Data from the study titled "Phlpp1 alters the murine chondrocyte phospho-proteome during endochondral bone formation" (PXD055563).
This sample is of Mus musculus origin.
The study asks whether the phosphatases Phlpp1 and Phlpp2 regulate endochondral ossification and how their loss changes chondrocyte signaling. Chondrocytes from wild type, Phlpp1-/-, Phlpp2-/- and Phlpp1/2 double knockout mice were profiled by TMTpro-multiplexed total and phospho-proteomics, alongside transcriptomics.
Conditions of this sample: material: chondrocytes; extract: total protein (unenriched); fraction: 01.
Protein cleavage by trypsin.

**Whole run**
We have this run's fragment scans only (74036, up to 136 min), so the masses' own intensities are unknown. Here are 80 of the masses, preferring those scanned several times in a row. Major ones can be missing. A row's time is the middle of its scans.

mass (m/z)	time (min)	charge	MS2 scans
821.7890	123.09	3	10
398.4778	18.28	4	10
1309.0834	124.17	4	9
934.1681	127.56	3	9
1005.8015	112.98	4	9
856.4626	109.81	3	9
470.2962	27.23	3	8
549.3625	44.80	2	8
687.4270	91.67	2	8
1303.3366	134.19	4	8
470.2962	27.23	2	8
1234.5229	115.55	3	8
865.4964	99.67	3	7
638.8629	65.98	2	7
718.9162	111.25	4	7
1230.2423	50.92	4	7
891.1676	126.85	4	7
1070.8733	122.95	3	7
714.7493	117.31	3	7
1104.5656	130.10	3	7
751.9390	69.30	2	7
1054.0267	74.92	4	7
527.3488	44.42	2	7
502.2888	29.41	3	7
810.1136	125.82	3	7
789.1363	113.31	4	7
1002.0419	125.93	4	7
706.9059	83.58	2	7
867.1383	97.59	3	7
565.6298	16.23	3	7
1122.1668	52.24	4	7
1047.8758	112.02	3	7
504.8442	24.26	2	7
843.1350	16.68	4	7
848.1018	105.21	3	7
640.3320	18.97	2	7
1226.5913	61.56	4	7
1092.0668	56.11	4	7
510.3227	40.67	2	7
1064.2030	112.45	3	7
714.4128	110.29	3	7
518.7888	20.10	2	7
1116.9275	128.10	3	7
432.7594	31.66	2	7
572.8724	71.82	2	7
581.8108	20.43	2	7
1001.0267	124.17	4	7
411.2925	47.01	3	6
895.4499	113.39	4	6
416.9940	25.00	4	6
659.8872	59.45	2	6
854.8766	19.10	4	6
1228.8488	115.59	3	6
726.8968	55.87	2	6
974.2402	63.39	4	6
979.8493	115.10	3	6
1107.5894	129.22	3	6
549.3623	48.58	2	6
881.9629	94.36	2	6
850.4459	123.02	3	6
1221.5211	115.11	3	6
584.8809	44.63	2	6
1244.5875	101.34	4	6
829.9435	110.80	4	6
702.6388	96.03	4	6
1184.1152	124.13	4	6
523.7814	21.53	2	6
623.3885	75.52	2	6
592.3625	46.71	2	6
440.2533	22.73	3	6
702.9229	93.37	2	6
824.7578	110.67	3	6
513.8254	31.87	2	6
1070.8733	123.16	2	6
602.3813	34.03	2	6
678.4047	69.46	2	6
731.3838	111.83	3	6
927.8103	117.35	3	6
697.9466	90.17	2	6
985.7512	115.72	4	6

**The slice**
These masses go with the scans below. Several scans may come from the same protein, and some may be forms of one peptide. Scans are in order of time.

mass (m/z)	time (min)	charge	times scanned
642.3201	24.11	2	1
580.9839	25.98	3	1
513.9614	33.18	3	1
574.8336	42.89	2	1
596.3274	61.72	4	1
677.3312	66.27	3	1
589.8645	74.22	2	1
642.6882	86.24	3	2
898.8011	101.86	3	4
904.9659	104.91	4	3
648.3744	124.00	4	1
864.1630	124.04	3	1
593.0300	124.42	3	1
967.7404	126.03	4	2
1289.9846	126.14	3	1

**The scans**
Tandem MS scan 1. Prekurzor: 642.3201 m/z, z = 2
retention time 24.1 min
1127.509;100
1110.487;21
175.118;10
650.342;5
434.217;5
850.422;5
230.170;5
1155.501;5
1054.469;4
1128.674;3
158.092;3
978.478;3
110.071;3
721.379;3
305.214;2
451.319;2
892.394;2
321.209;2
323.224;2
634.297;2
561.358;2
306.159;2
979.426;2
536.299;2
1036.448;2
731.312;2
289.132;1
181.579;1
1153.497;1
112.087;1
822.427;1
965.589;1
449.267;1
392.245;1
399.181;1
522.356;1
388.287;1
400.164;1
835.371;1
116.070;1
Peak annotations: y1+ +R at 175.118; y2+ +M at 306.159; y3+ +Q at 434.217; y5+ +AE at 634.297; y7+ +SN at 835.371; y8+ +G at 892.394; b1+ +[TMTpro]-S at 392.245; b2+ +G at 449.267; b3+ +S at 536.299; b4+ +N at 650.342; b5+ +A at 721.379; b6+ +E at 850.422; b7+ +Q at 978.478; y1-NH3+ at 158.092; y2-NH3+ at 289.132; y6-NH3+ at 731.312; a6+ at 822.427; imm. R-NH3 at 112.087; cleaved tag at 305.214
Match: [TMTpro]-SGSNAEQMR (prob. 99%)

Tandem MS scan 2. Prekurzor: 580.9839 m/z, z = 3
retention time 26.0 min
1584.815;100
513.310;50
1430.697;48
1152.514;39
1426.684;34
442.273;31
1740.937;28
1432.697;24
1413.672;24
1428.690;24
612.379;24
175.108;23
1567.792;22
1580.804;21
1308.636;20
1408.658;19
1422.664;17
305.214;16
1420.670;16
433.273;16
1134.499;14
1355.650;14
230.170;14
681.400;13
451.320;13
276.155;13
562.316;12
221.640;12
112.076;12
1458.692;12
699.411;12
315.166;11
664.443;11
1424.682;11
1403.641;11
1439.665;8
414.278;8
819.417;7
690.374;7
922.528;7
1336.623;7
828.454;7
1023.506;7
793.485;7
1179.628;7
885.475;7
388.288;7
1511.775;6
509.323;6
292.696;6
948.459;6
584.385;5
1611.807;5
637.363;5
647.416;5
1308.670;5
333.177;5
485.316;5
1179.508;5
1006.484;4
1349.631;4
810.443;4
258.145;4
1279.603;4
Peak annotations: y1+ +K[TMTpro] at 451.320; y3+ +GR at 664.443; y4+ +E at 793.485; y5+ +E at 922.528; y7+ +QE at 1179.628; y8+ +E at 1308.670; b1+ +[TMTpro]-Q at 433.273; b2+ +E at 562.316; b3+ +Q at 690.374; b4+ +E at 819.417; b5+ +E at 948.459; y3-NH3+ at 647.416; precursor+ at 1740.937; cleaved tag at 305.214
Match: [TMTpro]-QEQEEEGRK[TMTpro] (prob. 90%)

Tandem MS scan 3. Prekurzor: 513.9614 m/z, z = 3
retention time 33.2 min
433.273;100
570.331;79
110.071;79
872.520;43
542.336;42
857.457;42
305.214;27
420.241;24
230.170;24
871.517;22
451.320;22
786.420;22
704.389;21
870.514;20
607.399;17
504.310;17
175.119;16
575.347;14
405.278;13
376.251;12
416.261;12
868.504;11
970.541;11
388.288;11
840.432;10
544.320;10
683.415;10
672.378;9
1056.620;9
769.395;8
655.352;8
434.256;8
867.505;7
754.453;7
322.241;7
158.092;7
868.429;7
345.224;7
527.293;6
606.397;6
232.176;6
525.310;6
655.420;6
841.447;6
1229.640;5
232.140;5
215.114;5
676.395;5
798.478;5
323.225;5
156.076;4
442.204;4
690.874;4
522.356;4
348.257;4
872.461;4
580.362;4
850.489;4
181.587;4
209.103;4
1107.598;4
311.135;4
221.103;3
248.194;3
Peak annotations: y1+ +R at 175.119; y2+ +G at 232.140; y3+ +L at 345.224; y4+ +A at 416.261; y5+ +Q at 544.320; y6+ +Q at 672.378; y7+ +N at 786.420; y8+ +A at 857.457; y9+ +L at 970.541; y10+ +H at 1107.598; b1+ +[TMTpro]-Q at 433.273; b2+ +H at 570.331; b3+ +L at 683.415; b4+ +A at 754.453; y1-NH3+ at 158.092; y2-NH3+ at 215.114; y5-NH3+ at 527.293; y6-NH3+ at 655.352; y7-NH3+ at 769.395; y8-NH3+ at 840.432; b5-H2O+ at 850.489; a1+ at 405.278; a2+ at 542.336; a3+ at 655.420; int. ANQQ at 442.204; imm. H at 110.071; cleaved tag at 305.214
Match: [TMTpro]-QHLANQQALGR (prob. 99%)

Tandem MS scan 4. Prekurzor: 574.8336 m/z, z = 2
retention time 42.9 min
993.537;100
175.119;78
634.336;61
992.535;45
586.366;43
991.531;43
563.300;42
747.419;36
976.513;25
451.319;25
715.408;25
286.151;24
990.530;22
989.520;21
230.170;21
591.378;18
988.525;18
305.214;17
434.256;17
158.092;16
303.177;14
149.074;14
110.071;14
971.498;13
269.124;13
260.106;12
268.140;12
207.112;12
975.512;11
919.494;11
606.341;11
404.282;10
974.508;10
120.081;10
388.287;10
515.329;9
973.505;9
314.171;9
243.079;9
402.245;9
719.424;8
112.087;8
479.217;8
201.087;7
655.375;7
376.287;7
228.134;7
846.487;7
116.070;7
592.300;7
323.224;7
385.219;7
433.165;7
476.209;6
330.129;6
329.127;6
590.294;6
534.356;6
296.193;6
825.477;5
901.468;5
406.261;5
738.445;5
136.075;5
Peak annotations: y1+ +R at 175.119; y2+ +Q at 303.177; y3+ +V at 402.245; y4+ +L at 515.329; y5+ +A at 586.366; y6+ +E at 715.408; b1+ +[TMTpro]-E at 434.256; b2+ +E at 563.300; b3+ +A at 634.336; b4+ +L at 747.419; b5+ +V at 846.487; y1-NH3+ at 158.092; y2-NH3+ at 286.151; y3-NH3+ at 385.219; a1+ at 406.261; a3+ at 606.341; a4+ at 719.424; int. EAL at 314.171; imm. R-NH3 at 112.087; cleaved tag at 305.214
Match: [TMTpro]-EEALVQR (prob. 99%)

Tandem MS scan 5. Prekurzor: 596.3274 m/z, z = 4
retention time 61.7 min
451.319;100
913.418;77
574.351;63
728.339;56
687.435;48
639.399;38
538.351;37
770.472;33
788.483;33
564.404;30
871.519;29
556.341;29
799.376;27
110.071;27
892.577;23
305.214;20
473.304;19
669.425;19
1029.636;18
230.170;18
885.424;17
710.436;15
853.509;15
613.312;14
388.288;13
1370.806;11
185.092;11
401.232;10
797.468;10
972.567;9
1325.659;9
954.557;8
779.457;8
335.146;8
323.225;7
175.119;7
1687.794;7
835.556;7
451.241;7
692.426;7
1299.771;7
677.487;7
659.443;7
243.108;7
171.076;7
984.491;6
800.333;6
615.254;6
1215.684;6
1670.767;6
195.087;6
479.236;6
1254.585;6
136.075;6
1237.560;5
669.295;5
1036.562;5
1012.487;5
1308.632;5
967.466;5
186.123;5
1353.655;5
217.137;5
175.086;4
Peak annotations: y1+ +K[TMTpro] at 451.319; y2+ +L at 564.404; y3+ +I at 677.487; y5+ +GT at 835.556; y6+ +G at 892.577; y7+ +H at 1029.636; y10+ +GNV at 1299.771; y11+ +A at 1370.806; b3+ +IMR at 401.232; b5+ +PD at 613.312; b6+ +D at 728.339; b7+ +A at 799.376; b8+ +N at 913.418; b9+ +V at 1012.487; b12+ +AGN at 1254.585; b13+ +V at 1353.655; y8-NH3++ at 556.341; b12-NH3+ at 1237.560; b17-H2O+ at 1687.794; a2+ at 217.137; a8+ at 885.424; a9+ at 984.491; a13+ at 1325.659; int. HG at 195.087; int. AGN at 243.108; imm. H at 110.071; cleaved tag at 305.214
Match: IMRPDDANVAGNVHGGTILK[TMTpro] (prob. 99%)

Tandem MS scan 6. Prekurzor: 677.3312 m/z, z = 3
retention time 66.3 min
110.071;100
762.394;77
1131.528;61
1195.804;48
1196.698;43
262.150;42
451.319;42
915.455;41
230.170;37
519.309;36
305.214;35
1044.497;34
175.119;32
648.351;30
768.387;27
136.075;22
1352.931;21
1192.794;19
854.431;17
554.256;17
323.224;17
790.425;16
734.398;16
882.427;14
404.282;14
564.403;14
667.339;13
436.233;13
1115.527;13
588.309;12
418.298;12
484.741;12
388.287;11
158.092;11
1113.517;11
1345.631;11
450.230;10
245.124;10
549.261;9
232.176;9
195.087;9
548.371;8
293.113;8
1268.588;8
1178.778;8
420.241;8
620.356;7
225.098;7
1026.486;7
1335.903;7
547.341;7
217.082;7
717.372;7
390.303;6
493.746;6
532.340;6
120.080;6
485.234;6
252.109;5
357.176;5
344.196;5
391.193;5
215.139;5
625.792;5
Peak annotations: y1+ +R at 175.119; y2+ +S at 262.150; y3+ +E at 391.193; y4+ +Y at 554.256; y5+ +L at 667.339; y6+ +T at 768.387; y7+ +F at 915.455; y8+ +E at 1044.497; y9+ +S at 1131.528; y10+ +H at 1268.588; b1+ +[TMTpro]-V at 404.282; b2+ +D at 519.309; b3+ +E at 648.351; b4+ +N at 762.394; b5++ +H at 450.230; b6++ +S at 493.746; b7+ +E at 1115.527; y1-NH3+ at 158.092; y2-NH3+ at 245.124; y8-H2O+ at 1026.486; y9-H2O+ at 1113.517; y10-H2O++ at 625.792; b5-NH3+ at 882.427; b6-H2O++ at 484.741; b6-NH3++ at 485.234; b7-H2O++ at 549.261; b9-H2O+ at 1345.631; a3+ at 620.356; a4+ at 734.398; int. TL at 215.139; int. SE at 217.082; int. HS at 225.098; int. NH at 252.109; int. YE at 293.113; imm. H at 110.071; imm. F at 120.080; imm. Y at 136.075; cleaved tag at 305.214
Match: [TMTpro]-VDENHSEFTLYESR (prob. 99%)

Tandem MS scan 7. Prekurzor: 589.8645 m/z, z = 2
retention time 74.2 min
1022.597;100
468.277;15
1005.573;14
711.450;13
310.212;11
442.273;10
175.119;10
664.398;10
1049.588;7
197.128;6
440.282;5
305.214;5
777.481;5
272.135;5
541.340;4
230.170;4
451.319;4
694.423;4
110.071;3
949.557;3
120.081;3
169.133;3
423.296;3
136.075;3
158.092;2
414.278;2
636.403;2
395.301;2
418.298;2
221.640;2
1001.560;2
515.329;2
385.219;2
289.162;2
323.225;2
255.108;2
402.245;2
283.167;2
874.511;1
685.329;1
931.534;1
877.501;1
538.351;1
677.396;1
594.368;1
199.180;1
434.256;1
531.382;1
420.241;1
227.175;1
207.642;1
Peak annotations: y1+ +R at 175.119; y2+ +N at 289.162; y3+ +I at 402.245; y4+ +L at 515.329; y6+ +PV at 711.450; b1+ +[TMTpro]-Y at 468.277; b3+ +PV at 664.398; b4+ +L at 777.481; y1-NH3+ at 158.092; y2-NH3+ at 272.135; y3-NH3+ at 385.219; y6-NH3+ at 694.423; a1+ at 440.282; a3+ at 636.403; int. PVL at 310.212; int. PVLI at 423.296; imm. Y at 136.075; cleaved tag at 305.214
Match: [TMTpro]-YPVLINR (prob. 99%)

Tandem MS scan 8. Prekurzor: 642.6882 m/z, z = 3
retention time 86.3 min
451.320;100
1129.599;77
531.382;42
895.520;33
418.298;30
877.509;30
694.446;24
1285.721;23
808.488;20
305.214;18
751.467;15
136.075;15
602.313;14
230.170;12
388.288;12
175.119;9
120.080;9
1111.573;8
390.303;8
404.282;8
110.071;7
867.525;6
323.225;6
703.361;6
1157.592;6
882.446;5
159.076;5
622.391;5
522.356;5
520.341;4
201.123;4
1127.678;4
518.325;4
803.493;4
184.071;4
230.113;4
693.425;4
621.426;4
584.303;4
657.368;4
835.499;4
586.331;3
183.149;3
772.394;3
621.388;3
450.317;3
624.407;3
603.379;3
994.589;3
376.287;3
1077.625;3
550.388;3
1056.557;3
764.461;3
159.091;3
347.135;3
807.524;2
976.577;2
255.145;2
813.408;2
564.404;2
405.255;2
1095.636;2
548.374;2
Peak annotations: y1+ +K[TMTpro] at 451.320; y2+ +C[Trioxidation] at 602.313; y3+ +T at 703.361; b1+ +[TMTpro]-I at 418.298; b2+ +I at 531.382; b3+ +Y at 694.446; b4+ +G at 751.467; b5+ +G at 808.488; b6+ +S at 895.520; b7+ +V at 994.589; b8+ +T at 1095.636; y2-H2O+ at 584.303; y5-H2O+ at 813.408; b6-H2O+ at 877.509; b7-H2O+ at 976.577; b8-H2O+ at 1077.625; a1+ at 390.303; a6+ at 867.525; int. TG at 159.076; int. VT at 201.123; int. TGA at 230.113; imm. Y at 136.075; cleaved tag at 305.214
Match: [TMTpro]-IIYGGSVTGATC[Trioxidation]K[TMTpro] (prob. 90%)

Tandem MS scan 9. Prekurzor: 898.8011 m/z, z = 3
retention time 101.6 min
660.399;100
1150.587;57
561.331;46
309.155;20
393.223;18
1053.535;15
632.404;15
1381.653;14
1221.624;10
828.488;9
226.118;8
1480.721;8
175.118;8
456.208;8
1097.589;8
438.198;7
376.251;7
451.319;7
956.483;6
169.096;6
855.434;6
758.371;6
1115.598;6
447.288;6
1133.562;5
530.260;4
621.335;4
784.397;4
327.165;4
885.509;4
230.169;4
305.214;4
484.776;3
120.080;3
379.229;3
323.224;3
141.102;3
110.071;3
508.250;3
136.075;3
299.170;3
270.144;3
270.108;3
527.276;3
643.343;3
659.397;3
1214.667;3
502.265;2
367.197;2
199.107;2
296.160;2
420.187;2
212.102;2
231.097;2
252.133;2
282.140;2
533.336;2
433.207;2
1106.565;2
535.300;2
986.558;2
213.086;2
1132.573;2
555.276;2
Peak annotations: y1+ +R at 175.118; y3+ +FA at 393.223; y4+ +D at 508.250; y5+ +I at 621.335; y6+ +Y at 784.397; y7+ +A at 855.434; y8+ +T at 956.483; y9+ +P at 1053.535; y9++ at 527.276; y10+ +P at 1150.587; y11+ +A at 1221.624; y12+ +C[Carbamidomethyl] at 1381.653; y13+ +V at 1480.721; b1+ +[TMTpro]-A at 376.251; b2+ +A at 447.288; b3+ +N at 561.331; b4+ +V at 660.399; b6+ +PA at 828.488; b7+ +G at 885.509; b8+ +T at 986.558; b9+ +E at 1115.598; b10+ +V at 1214.667; y10-H2O+ at 1132.573; y10-NH3+ at 1133.562; b9-H2O+ at 1097.589; a3+ at 533.336; a4+ at 632.404; int. PA-CO at 141.102; int. PA at 169.096; int. PT at 199.107; int. TE-H2O at 213.086; int. PAG at 226.118; int. TE at 231.097; int. PTA-H2O at 252.133; int. PTA at 270.144; int. PPT at 296.160; int. PAGT at 327.165; int. APPT at 367.197; int. PTAY at 433.207; int. PAGTE at 456.208; int. PPTAY at 530.260; int. PAGTEV at 555.276; int. PPTAYI at 643.343; imm. F at 120.080; imm. Y at 136.075; cleaved tag at 305.214
Match: [TMTpro]-AANVPAGTEVVC[Carbamidomethyl]APPTAYIDFAR (prob. 99%)

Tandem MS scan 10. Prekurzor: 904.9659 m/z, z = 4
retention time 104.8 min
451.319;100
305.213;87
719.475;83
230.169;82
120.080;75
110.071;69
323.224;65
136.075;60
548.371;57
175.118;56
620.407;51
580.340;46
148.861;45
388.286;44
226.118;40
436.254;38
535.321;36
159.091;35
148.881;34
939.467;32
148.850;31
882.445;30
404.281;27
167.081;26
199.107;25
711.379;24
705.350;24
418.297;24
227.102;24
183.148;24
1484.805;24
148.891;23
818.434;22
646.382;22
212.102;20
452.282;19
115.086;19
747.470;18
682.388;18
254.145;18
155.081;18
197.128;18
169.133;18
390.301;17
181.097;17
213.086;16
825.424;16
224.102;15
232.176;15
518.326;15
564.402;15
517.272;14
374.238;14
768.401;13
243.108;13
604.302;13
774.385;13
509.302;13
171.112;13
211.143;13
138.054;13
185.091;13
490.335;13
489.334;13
Peak annotations: y1+ +R at 175.118; y5+ at 517.272; y6+ +S at 604.302; y7+ +T at 705.350; y8+ +L at 818.434; y14+ at 1484.805; b1+ +[TMTpro]-F at 452.282; b2+ +G at 509.302; b3+ +A at 580.340; b4+ +M at 711.379; b5+ +G at 768.401; b6+ +G at 825.424; b7+ +G at 882.445; b8+ +G at 939.467; int. GGP at 212.102; int. AGGG at 243.108; imm. F at 120.080; cleaved tag at 305.213
Match: [TMTpro]-FGAMGGGGPSAAGGGTPQPTATPTLNQLLTSPSSAR (prob. 90%)

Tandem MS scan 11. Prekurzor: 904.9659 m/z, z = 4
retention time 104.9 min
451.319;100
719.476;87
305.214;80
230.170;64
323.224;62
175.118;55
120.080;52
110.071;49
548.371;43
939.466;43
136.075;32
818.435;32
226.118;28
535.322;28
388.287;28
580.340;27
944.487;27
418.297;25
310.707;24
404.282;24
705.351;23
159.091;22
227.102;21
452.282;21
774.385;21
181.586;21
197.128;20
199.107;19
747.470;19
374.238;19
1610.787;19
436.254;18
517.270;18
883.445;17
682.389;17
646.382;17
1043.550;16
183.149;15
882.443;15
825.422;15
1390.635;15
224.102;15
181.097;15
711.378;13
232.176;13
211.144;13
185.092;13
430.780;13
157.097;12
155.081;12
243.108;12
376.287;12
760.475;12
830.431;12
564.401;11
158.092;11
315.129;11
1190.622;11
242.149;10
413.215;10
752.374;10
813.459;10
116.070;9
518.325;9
The same precursor as scan 10 and at about the same time. Recurring here: that scan's b4+, b6+, b7+, b8+, y1+, y5+, y7+ and y8+.
Peak annotations: y1+ +R at 175.118; y5+ at 517.270; y7+ +TS at 705.351; y8+ +L at 818.435; b1+ +[TMTpro]-F at 452.282; b3+ +GA at 580.340; b4+ +M at 711.378; b6+ +GG at 825.422; b7+ +G at 882.443; b8+ +G at 939.466; y1-NH3+ at 158.092; int. AGGG at 243.108; imm. F at 120.080; cleaved tag at 305.214; b7+ iso1 at 883.445
Match: [TMTpro]-FGAMGGGGPSAAGGGTPQPTATPTLNQLLTSPSSAR (prob. 90%)

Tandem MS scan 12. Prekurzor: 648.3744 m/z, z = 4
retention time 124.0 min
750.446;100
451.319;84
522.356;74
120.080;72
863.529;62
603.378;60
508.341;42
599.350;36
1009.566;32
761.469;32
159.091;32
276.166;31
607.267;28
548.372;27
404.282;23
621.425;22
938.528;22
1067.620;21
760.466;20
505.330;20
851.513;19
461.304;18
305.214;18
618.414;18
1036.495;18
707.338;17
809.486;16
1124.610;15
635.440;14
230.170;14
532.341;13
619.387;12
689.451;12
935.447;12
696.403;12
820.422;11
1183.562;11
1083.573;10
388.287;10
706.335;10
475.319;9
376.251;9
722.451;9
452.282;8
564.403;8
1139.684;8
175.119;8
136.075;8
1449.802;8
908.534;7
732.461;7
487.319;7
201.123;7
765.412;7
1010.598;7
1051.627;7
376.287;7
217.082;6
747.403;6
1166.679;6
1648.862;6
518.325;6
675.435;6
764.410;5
Peak annotations: y1+ +K[TMTpro] at 451.319; y2+ +A at 522.356; y3+ +I at 635.440; y5+ +TD at 851.513; y7+ +SL at 1051.627; b1+ +[TMTpro]-A at 376.251; b2+ +V at 475.319; b3+ +G at 532.341; b4+ +A at 603.378; b5+ +F at 750.446; b6+ +L at 863.529; b7+ +F at 1010.598; b8+ +G at 1067.620; b9+ +V at 1166.679; y2-NH3+ at 505.330; y3-NH3+ at 618.414; y4-H2O+ at 732.461; a5+ at 722.451; int. SL at 201.123; int. TD at 217.082; imm. F at 120.080; cleaved tag at 305.214
Match: [TMTpro]-AVGAFLFGVSASQSLTDIAK[TMTpro] (prob. 99%)

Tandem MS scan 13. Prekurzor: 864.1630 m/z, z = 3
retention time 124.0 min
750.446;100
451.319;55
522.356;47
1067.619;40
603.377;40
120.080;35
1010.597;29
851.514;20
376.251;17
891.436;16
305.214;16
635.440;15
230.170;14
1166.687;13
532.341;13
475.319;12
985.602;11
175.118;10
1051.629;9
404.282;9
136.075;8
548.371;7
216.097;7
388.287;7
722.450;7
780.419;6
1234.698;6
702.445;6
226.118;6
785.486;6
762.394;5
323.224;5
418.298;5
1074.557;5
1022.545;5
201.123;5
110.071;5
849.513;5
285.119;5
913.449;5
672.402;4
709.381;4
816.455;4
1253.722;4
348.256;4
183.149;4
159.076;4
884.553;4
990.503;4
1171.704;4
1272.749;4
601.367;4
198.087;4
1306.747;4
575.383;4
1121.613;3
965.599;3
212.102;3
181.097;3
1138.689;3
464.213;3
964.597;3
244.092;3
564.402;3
Same neutral mass as scan 12, in a different charge state and at about the same time. Shared peaks include that scan's b7+, b8+, b9+, y1+, y2+, y3+, y5+ and y7+.
Peak annotations: y1+ +K[TMTpro] at 451.319; y2+ +A at 522.356; y3+ +I at 635.440; y5+ +TD at 851.514; y6+ +L at 964.597; y7+ +S at 1051.629; b1+ +[TMTpro]-A at 376.251; b2+ +V at 475.319; b3+ +G at 532.341; b4+ +A at 603.377; b5+ +F at 750.446; b7+ +LF at 1010.597; b8+ +G at 1067.619; b9+ +V at 1166.687; b10+ +S at 1253.722; b11-H2O+ at 1306.747; a1+ at 348.256; a4+ at 575.383; a5+ at 722.450; a9+ at 1138.689; int. SA at 159.076; int. SQ-H2O at 198.087; int. SL at 201.123; int. SQ at 216.097; imm. F at 120.080; cleaved tag at 305.214; y6+ iso1 at 965.599
Match: [TMTpro]-AVGAFLFGVSASQSLTDIAK[TMTpro] (prob. 99%)

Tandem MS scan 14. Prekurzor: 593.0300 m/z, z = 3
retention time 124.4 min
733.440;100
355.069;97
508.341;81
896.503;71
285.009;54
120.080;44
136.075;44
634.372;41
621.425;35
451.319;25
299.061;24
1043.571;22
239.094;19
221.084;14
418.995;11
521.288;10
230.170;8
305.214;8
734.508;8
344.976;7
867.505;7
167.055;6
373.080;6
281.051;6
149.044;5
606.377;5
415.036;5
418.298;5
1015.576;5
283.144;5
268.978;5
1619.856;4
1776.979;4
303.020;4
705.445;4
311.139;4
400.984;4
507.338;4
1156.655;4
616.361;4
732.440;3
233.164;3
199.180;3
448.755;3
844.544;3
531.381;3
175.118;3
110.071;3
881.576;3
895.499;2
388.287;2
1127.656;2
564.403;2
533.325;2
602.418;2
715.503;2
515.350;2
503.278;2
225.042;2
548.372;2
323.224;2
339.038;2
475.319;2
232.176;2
Peak annotations: y1+ +K[TMTpro] at 451.319; y2+ +G at 508.341; y3+ +I at 621.425; y4+ +L at 734.508; y5+ +F at 881.576; b2+ +[TMTpro]-ES at 521.288; b3+ +L at 634.372; b4+ +V at 733.440; b5+ +Y at 896.503; b6+ +F at 1043.571; b7+ +L at 1156.655; b2-H2O+ at 503.278; b3-H2O+ at 616.361; a3+ at 606.377; a4+ at 705.445; a6+ at 1015.576; int. YF-CO at 283.144; int. YF at 311.139; imm. F at 120.080; imm. Y at 136.075; cleaved tag at 305.214
Match: [TMTpro]-ESLVYFLIGK[TMTpro] (prob. 99%)

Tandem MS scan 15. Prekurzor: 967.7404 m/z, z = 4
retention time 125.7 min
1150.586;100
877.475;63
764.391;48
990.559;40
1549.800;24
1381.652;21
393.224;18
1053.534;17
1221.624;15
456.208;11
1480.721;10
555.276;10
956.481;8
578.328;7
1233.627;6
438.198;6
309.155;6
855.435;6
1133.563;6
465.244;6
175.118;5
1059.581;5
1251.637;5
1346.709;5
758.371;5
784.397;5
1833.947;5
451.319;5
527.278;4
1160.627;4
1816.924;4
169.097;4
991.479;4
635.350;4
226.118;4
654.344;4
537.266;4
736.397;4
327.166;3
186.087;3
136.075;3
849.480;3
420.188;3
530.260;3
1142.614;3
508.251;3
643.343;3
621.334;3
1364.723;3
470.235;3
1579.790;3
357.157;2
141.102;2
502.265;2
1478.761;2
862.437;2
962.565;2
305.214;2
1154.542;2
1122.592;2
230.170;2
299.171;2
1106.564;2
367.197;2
Relative to scan 9, the neutral mass is about 1173.55 Da heavier. Recurring here: that scan's y5+, y6+, y7+, y8+, y9+, y11+, y12+ and y13+. Shifted by that mass: scan 9's b1+ to 1549.800 (b11+ here), b4+ to 1833.947 (b14+ here).
Peak annotations: y1+ +R at 175.118; y3+ +FA at 393.224; y4+ +D at 508.251; y5+ +I at 621.334; y6+ +Y at 784.397; y7+ +A at 855.435; y8+ +T at 956.481; y9+ +P at 1053.534; y11+ +AP at 1221.624; y12+ +C[Carbamidomethyl] at 1381.652; y13+ +V at 1480.721; y14+ +V at 1579.790; b1+ +[TMTpro]-C[Carbamidomethyl] at 465.244; b2+ +L at 578.328; b3+ +G at 635.350; b4+ +E at 764.391; b5+ +L at 877.475; b6+ +I at 990.559; b7+ +C[Carbamidomethyl] at 1150.586; b8+ +T at 1251.637; b9+ +L at 1364.723; b10+ +N at 1478.761; b11+ +A at 1549.800; b14+ +ANV at 1833.947; y8-NH3++ at 470.235; y10-NH3+ at 1133.563; b8-H2O+ at 1233.627; b9-H2O+ at 1346.709; b14-NH3+ at 1816.924; a4+ at 736.397; a5+ at 849.480; a6+ at 962.565; a7+ at 1122.592; int. PA-CO at 141.102; int. PA at 169.097; int. NA at 186.087; int. PAG at 226.118; int. LNA at 299.171; int. PAGT at 327.166; int. APPT at 367.197; int. PAGTE at 456.208; int. PPTAY at 530.260; int. PAGTEV at 555.276; int. PPTAYI at 643.343; imm. Y at 136.075; cleaved tag at 305.214
Match: [TMTpro]-C[Carbamidomethyl]LGELIC[Carbamidomethyl]TLNAANVPAGTEVVC[Carbamidomethyl]APPTAYIDFAR (prob. 99%)

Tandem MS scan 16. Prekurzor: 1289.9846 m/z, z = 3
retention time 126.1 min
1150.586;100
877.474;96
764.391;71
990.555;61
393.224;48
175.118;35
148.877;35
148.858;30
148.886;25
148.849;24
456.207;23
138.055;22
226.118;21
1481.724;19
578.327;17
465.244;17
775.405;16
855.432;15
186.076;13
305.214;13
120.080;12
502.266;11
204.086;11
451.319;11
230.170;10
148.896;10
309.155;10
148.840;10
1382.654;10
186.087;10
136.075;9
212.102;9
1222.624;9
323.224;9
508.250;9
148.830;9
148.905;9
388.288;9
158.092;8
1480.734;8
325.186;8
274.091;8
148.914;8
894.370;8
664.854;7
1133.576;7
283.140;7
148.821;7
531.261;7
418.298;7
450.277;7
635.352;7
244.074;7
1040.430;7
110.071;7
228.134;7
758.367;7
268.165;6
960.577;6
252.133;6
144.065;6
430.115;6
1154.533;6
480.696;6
The same neutral mass as scan 15, in a different charge state and at about the same time. Shared peaks include scan 15's b5+, b6+, b7+, y1+, y3+, y4+, y7+ and y13+.
Peak annotations: y1+ +R at 175.118; y3+ +FA at 393.224; y4+ +D at 508.250; y7+ +AYI at 855.432; y13+ at 1480.734; b1+ +[TMTpro]-C[Carbamidomethyl] at 465.244; b2+ +L at 578.327; b3+ +G at 635.352; b4+ +E at 764.391; b5+ +L at 877.474; b6+ +I at 990.555; b7+ +C[Carbamidomethyl] at 1150.586; y1-NH3+ at 158.092; int. NA at 186.087; int. PAG at 226.118; int. LN at 228.134; int. VPA at 268.165; int. VPAG at 325.186; int. PAGTE at 456.207; imm. F at 120.080; imm. Y at 136.075; cleaved tag at 305.214
Match: [TMTpro]-C[Carbamidomethyl]LGELIC[Carbamidomethyl]TLNAANVPAGTEVVC[Carbamidomethyl]APPTAYIDFAR (prob. 90%)

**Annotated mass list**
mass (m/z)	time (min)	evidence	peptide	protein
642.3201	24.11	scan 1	[TMTpro]-SGSNAEQMR	Arhgef2
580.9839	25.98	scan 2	[TMTpro]-QEQEEEGRK[TMTpro]	Acot7
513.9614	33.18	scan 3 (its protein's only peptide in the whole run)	[TMTpro]-QHLANQQALGR	Lamb2 (rests on one peptide)
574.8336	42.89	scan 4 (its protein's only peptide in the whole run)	[TMTpro]-EEALVQR	Cdc37l1 (rests on one peptide)
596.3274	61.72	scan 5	IMRPDDANVAGNVHGGTILK[TMTpro]	Acot7
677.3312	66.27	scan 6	[TMTpro]-VDENHSEFTLYESR	Arid1a
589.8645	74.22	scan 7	[TMTpro]-YPVLINR	Arhgef2
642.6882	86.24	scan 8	[TMTpro]-IIYGGSVTGATC[Trioxidation]K[TMTpro]	Tpi1
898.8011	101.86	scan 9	[TMTpro]-AANVPAGTEVVC[Carbamidomethyl]APPTAYIDFAR	Tpi1
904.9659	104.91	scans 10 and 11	[TMTpro]-FGAMGGGGPSAAGGGTPQPTATPTLNQLLTSPSSAR	Arid1a
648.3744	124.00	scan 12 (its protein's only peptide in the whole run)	[TMTpro]-AVGAFLFGVSASQSLTDIAK[TMTpro]	Plpp1 (rests on one peptide)
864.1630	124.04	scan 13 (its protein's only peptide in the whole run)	[TMTpro]-AVGAFLFGVSASQSLTDIAK[TMTpro]	Plpp1 (rests on one peptide)
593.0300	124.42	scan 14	[TMTpro]-ESLVYFLIGK[TMTpro]	Cdc27
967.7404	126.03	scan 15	[TMTpro]-C[Carbamidomethyl]LGELIC[Carbamidomethyl]TLNAANVPAGTEVVC[Carbamidomethyl]APPTAYIDFAR	Tpi1
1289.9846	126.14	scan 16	[TMTpro]-C[Carbamidomethyl]LGELIC[Carbamidomethyl]TLNAANVPAGTEVVC[Carbamidomethyl]APPTAYIDFAR	Tpi1

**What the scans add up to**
- Scans 1 and 7: 2 peptides of Rho guanine nucleotide exchange factor 2 (Arhgef2, Q60875). These scans cover residues 328-336 and 395-401 of its 985 residues.
- Scans 2 and 5: 2 peptides of Cytosolic acyl coenzyme A thioester hydrolase (Acot7, Q91V12). These scans cover residues 60-79 and 185-193 of its 381 residues.
- Scans 6, 10 and 11: 2 peptides of AT-rich interactive domain-containing protein 1A (Arid1a, A2BH40). These scans cover residues 272-307 and 2242-2255 of its 2283 residues.
- Scans 8, 9, 15 and 16: 3 peptides of Triosephosphate isomerase (Tpi1, P17751). These scans cover residues 21-53 and 207-219 of its 249 residues.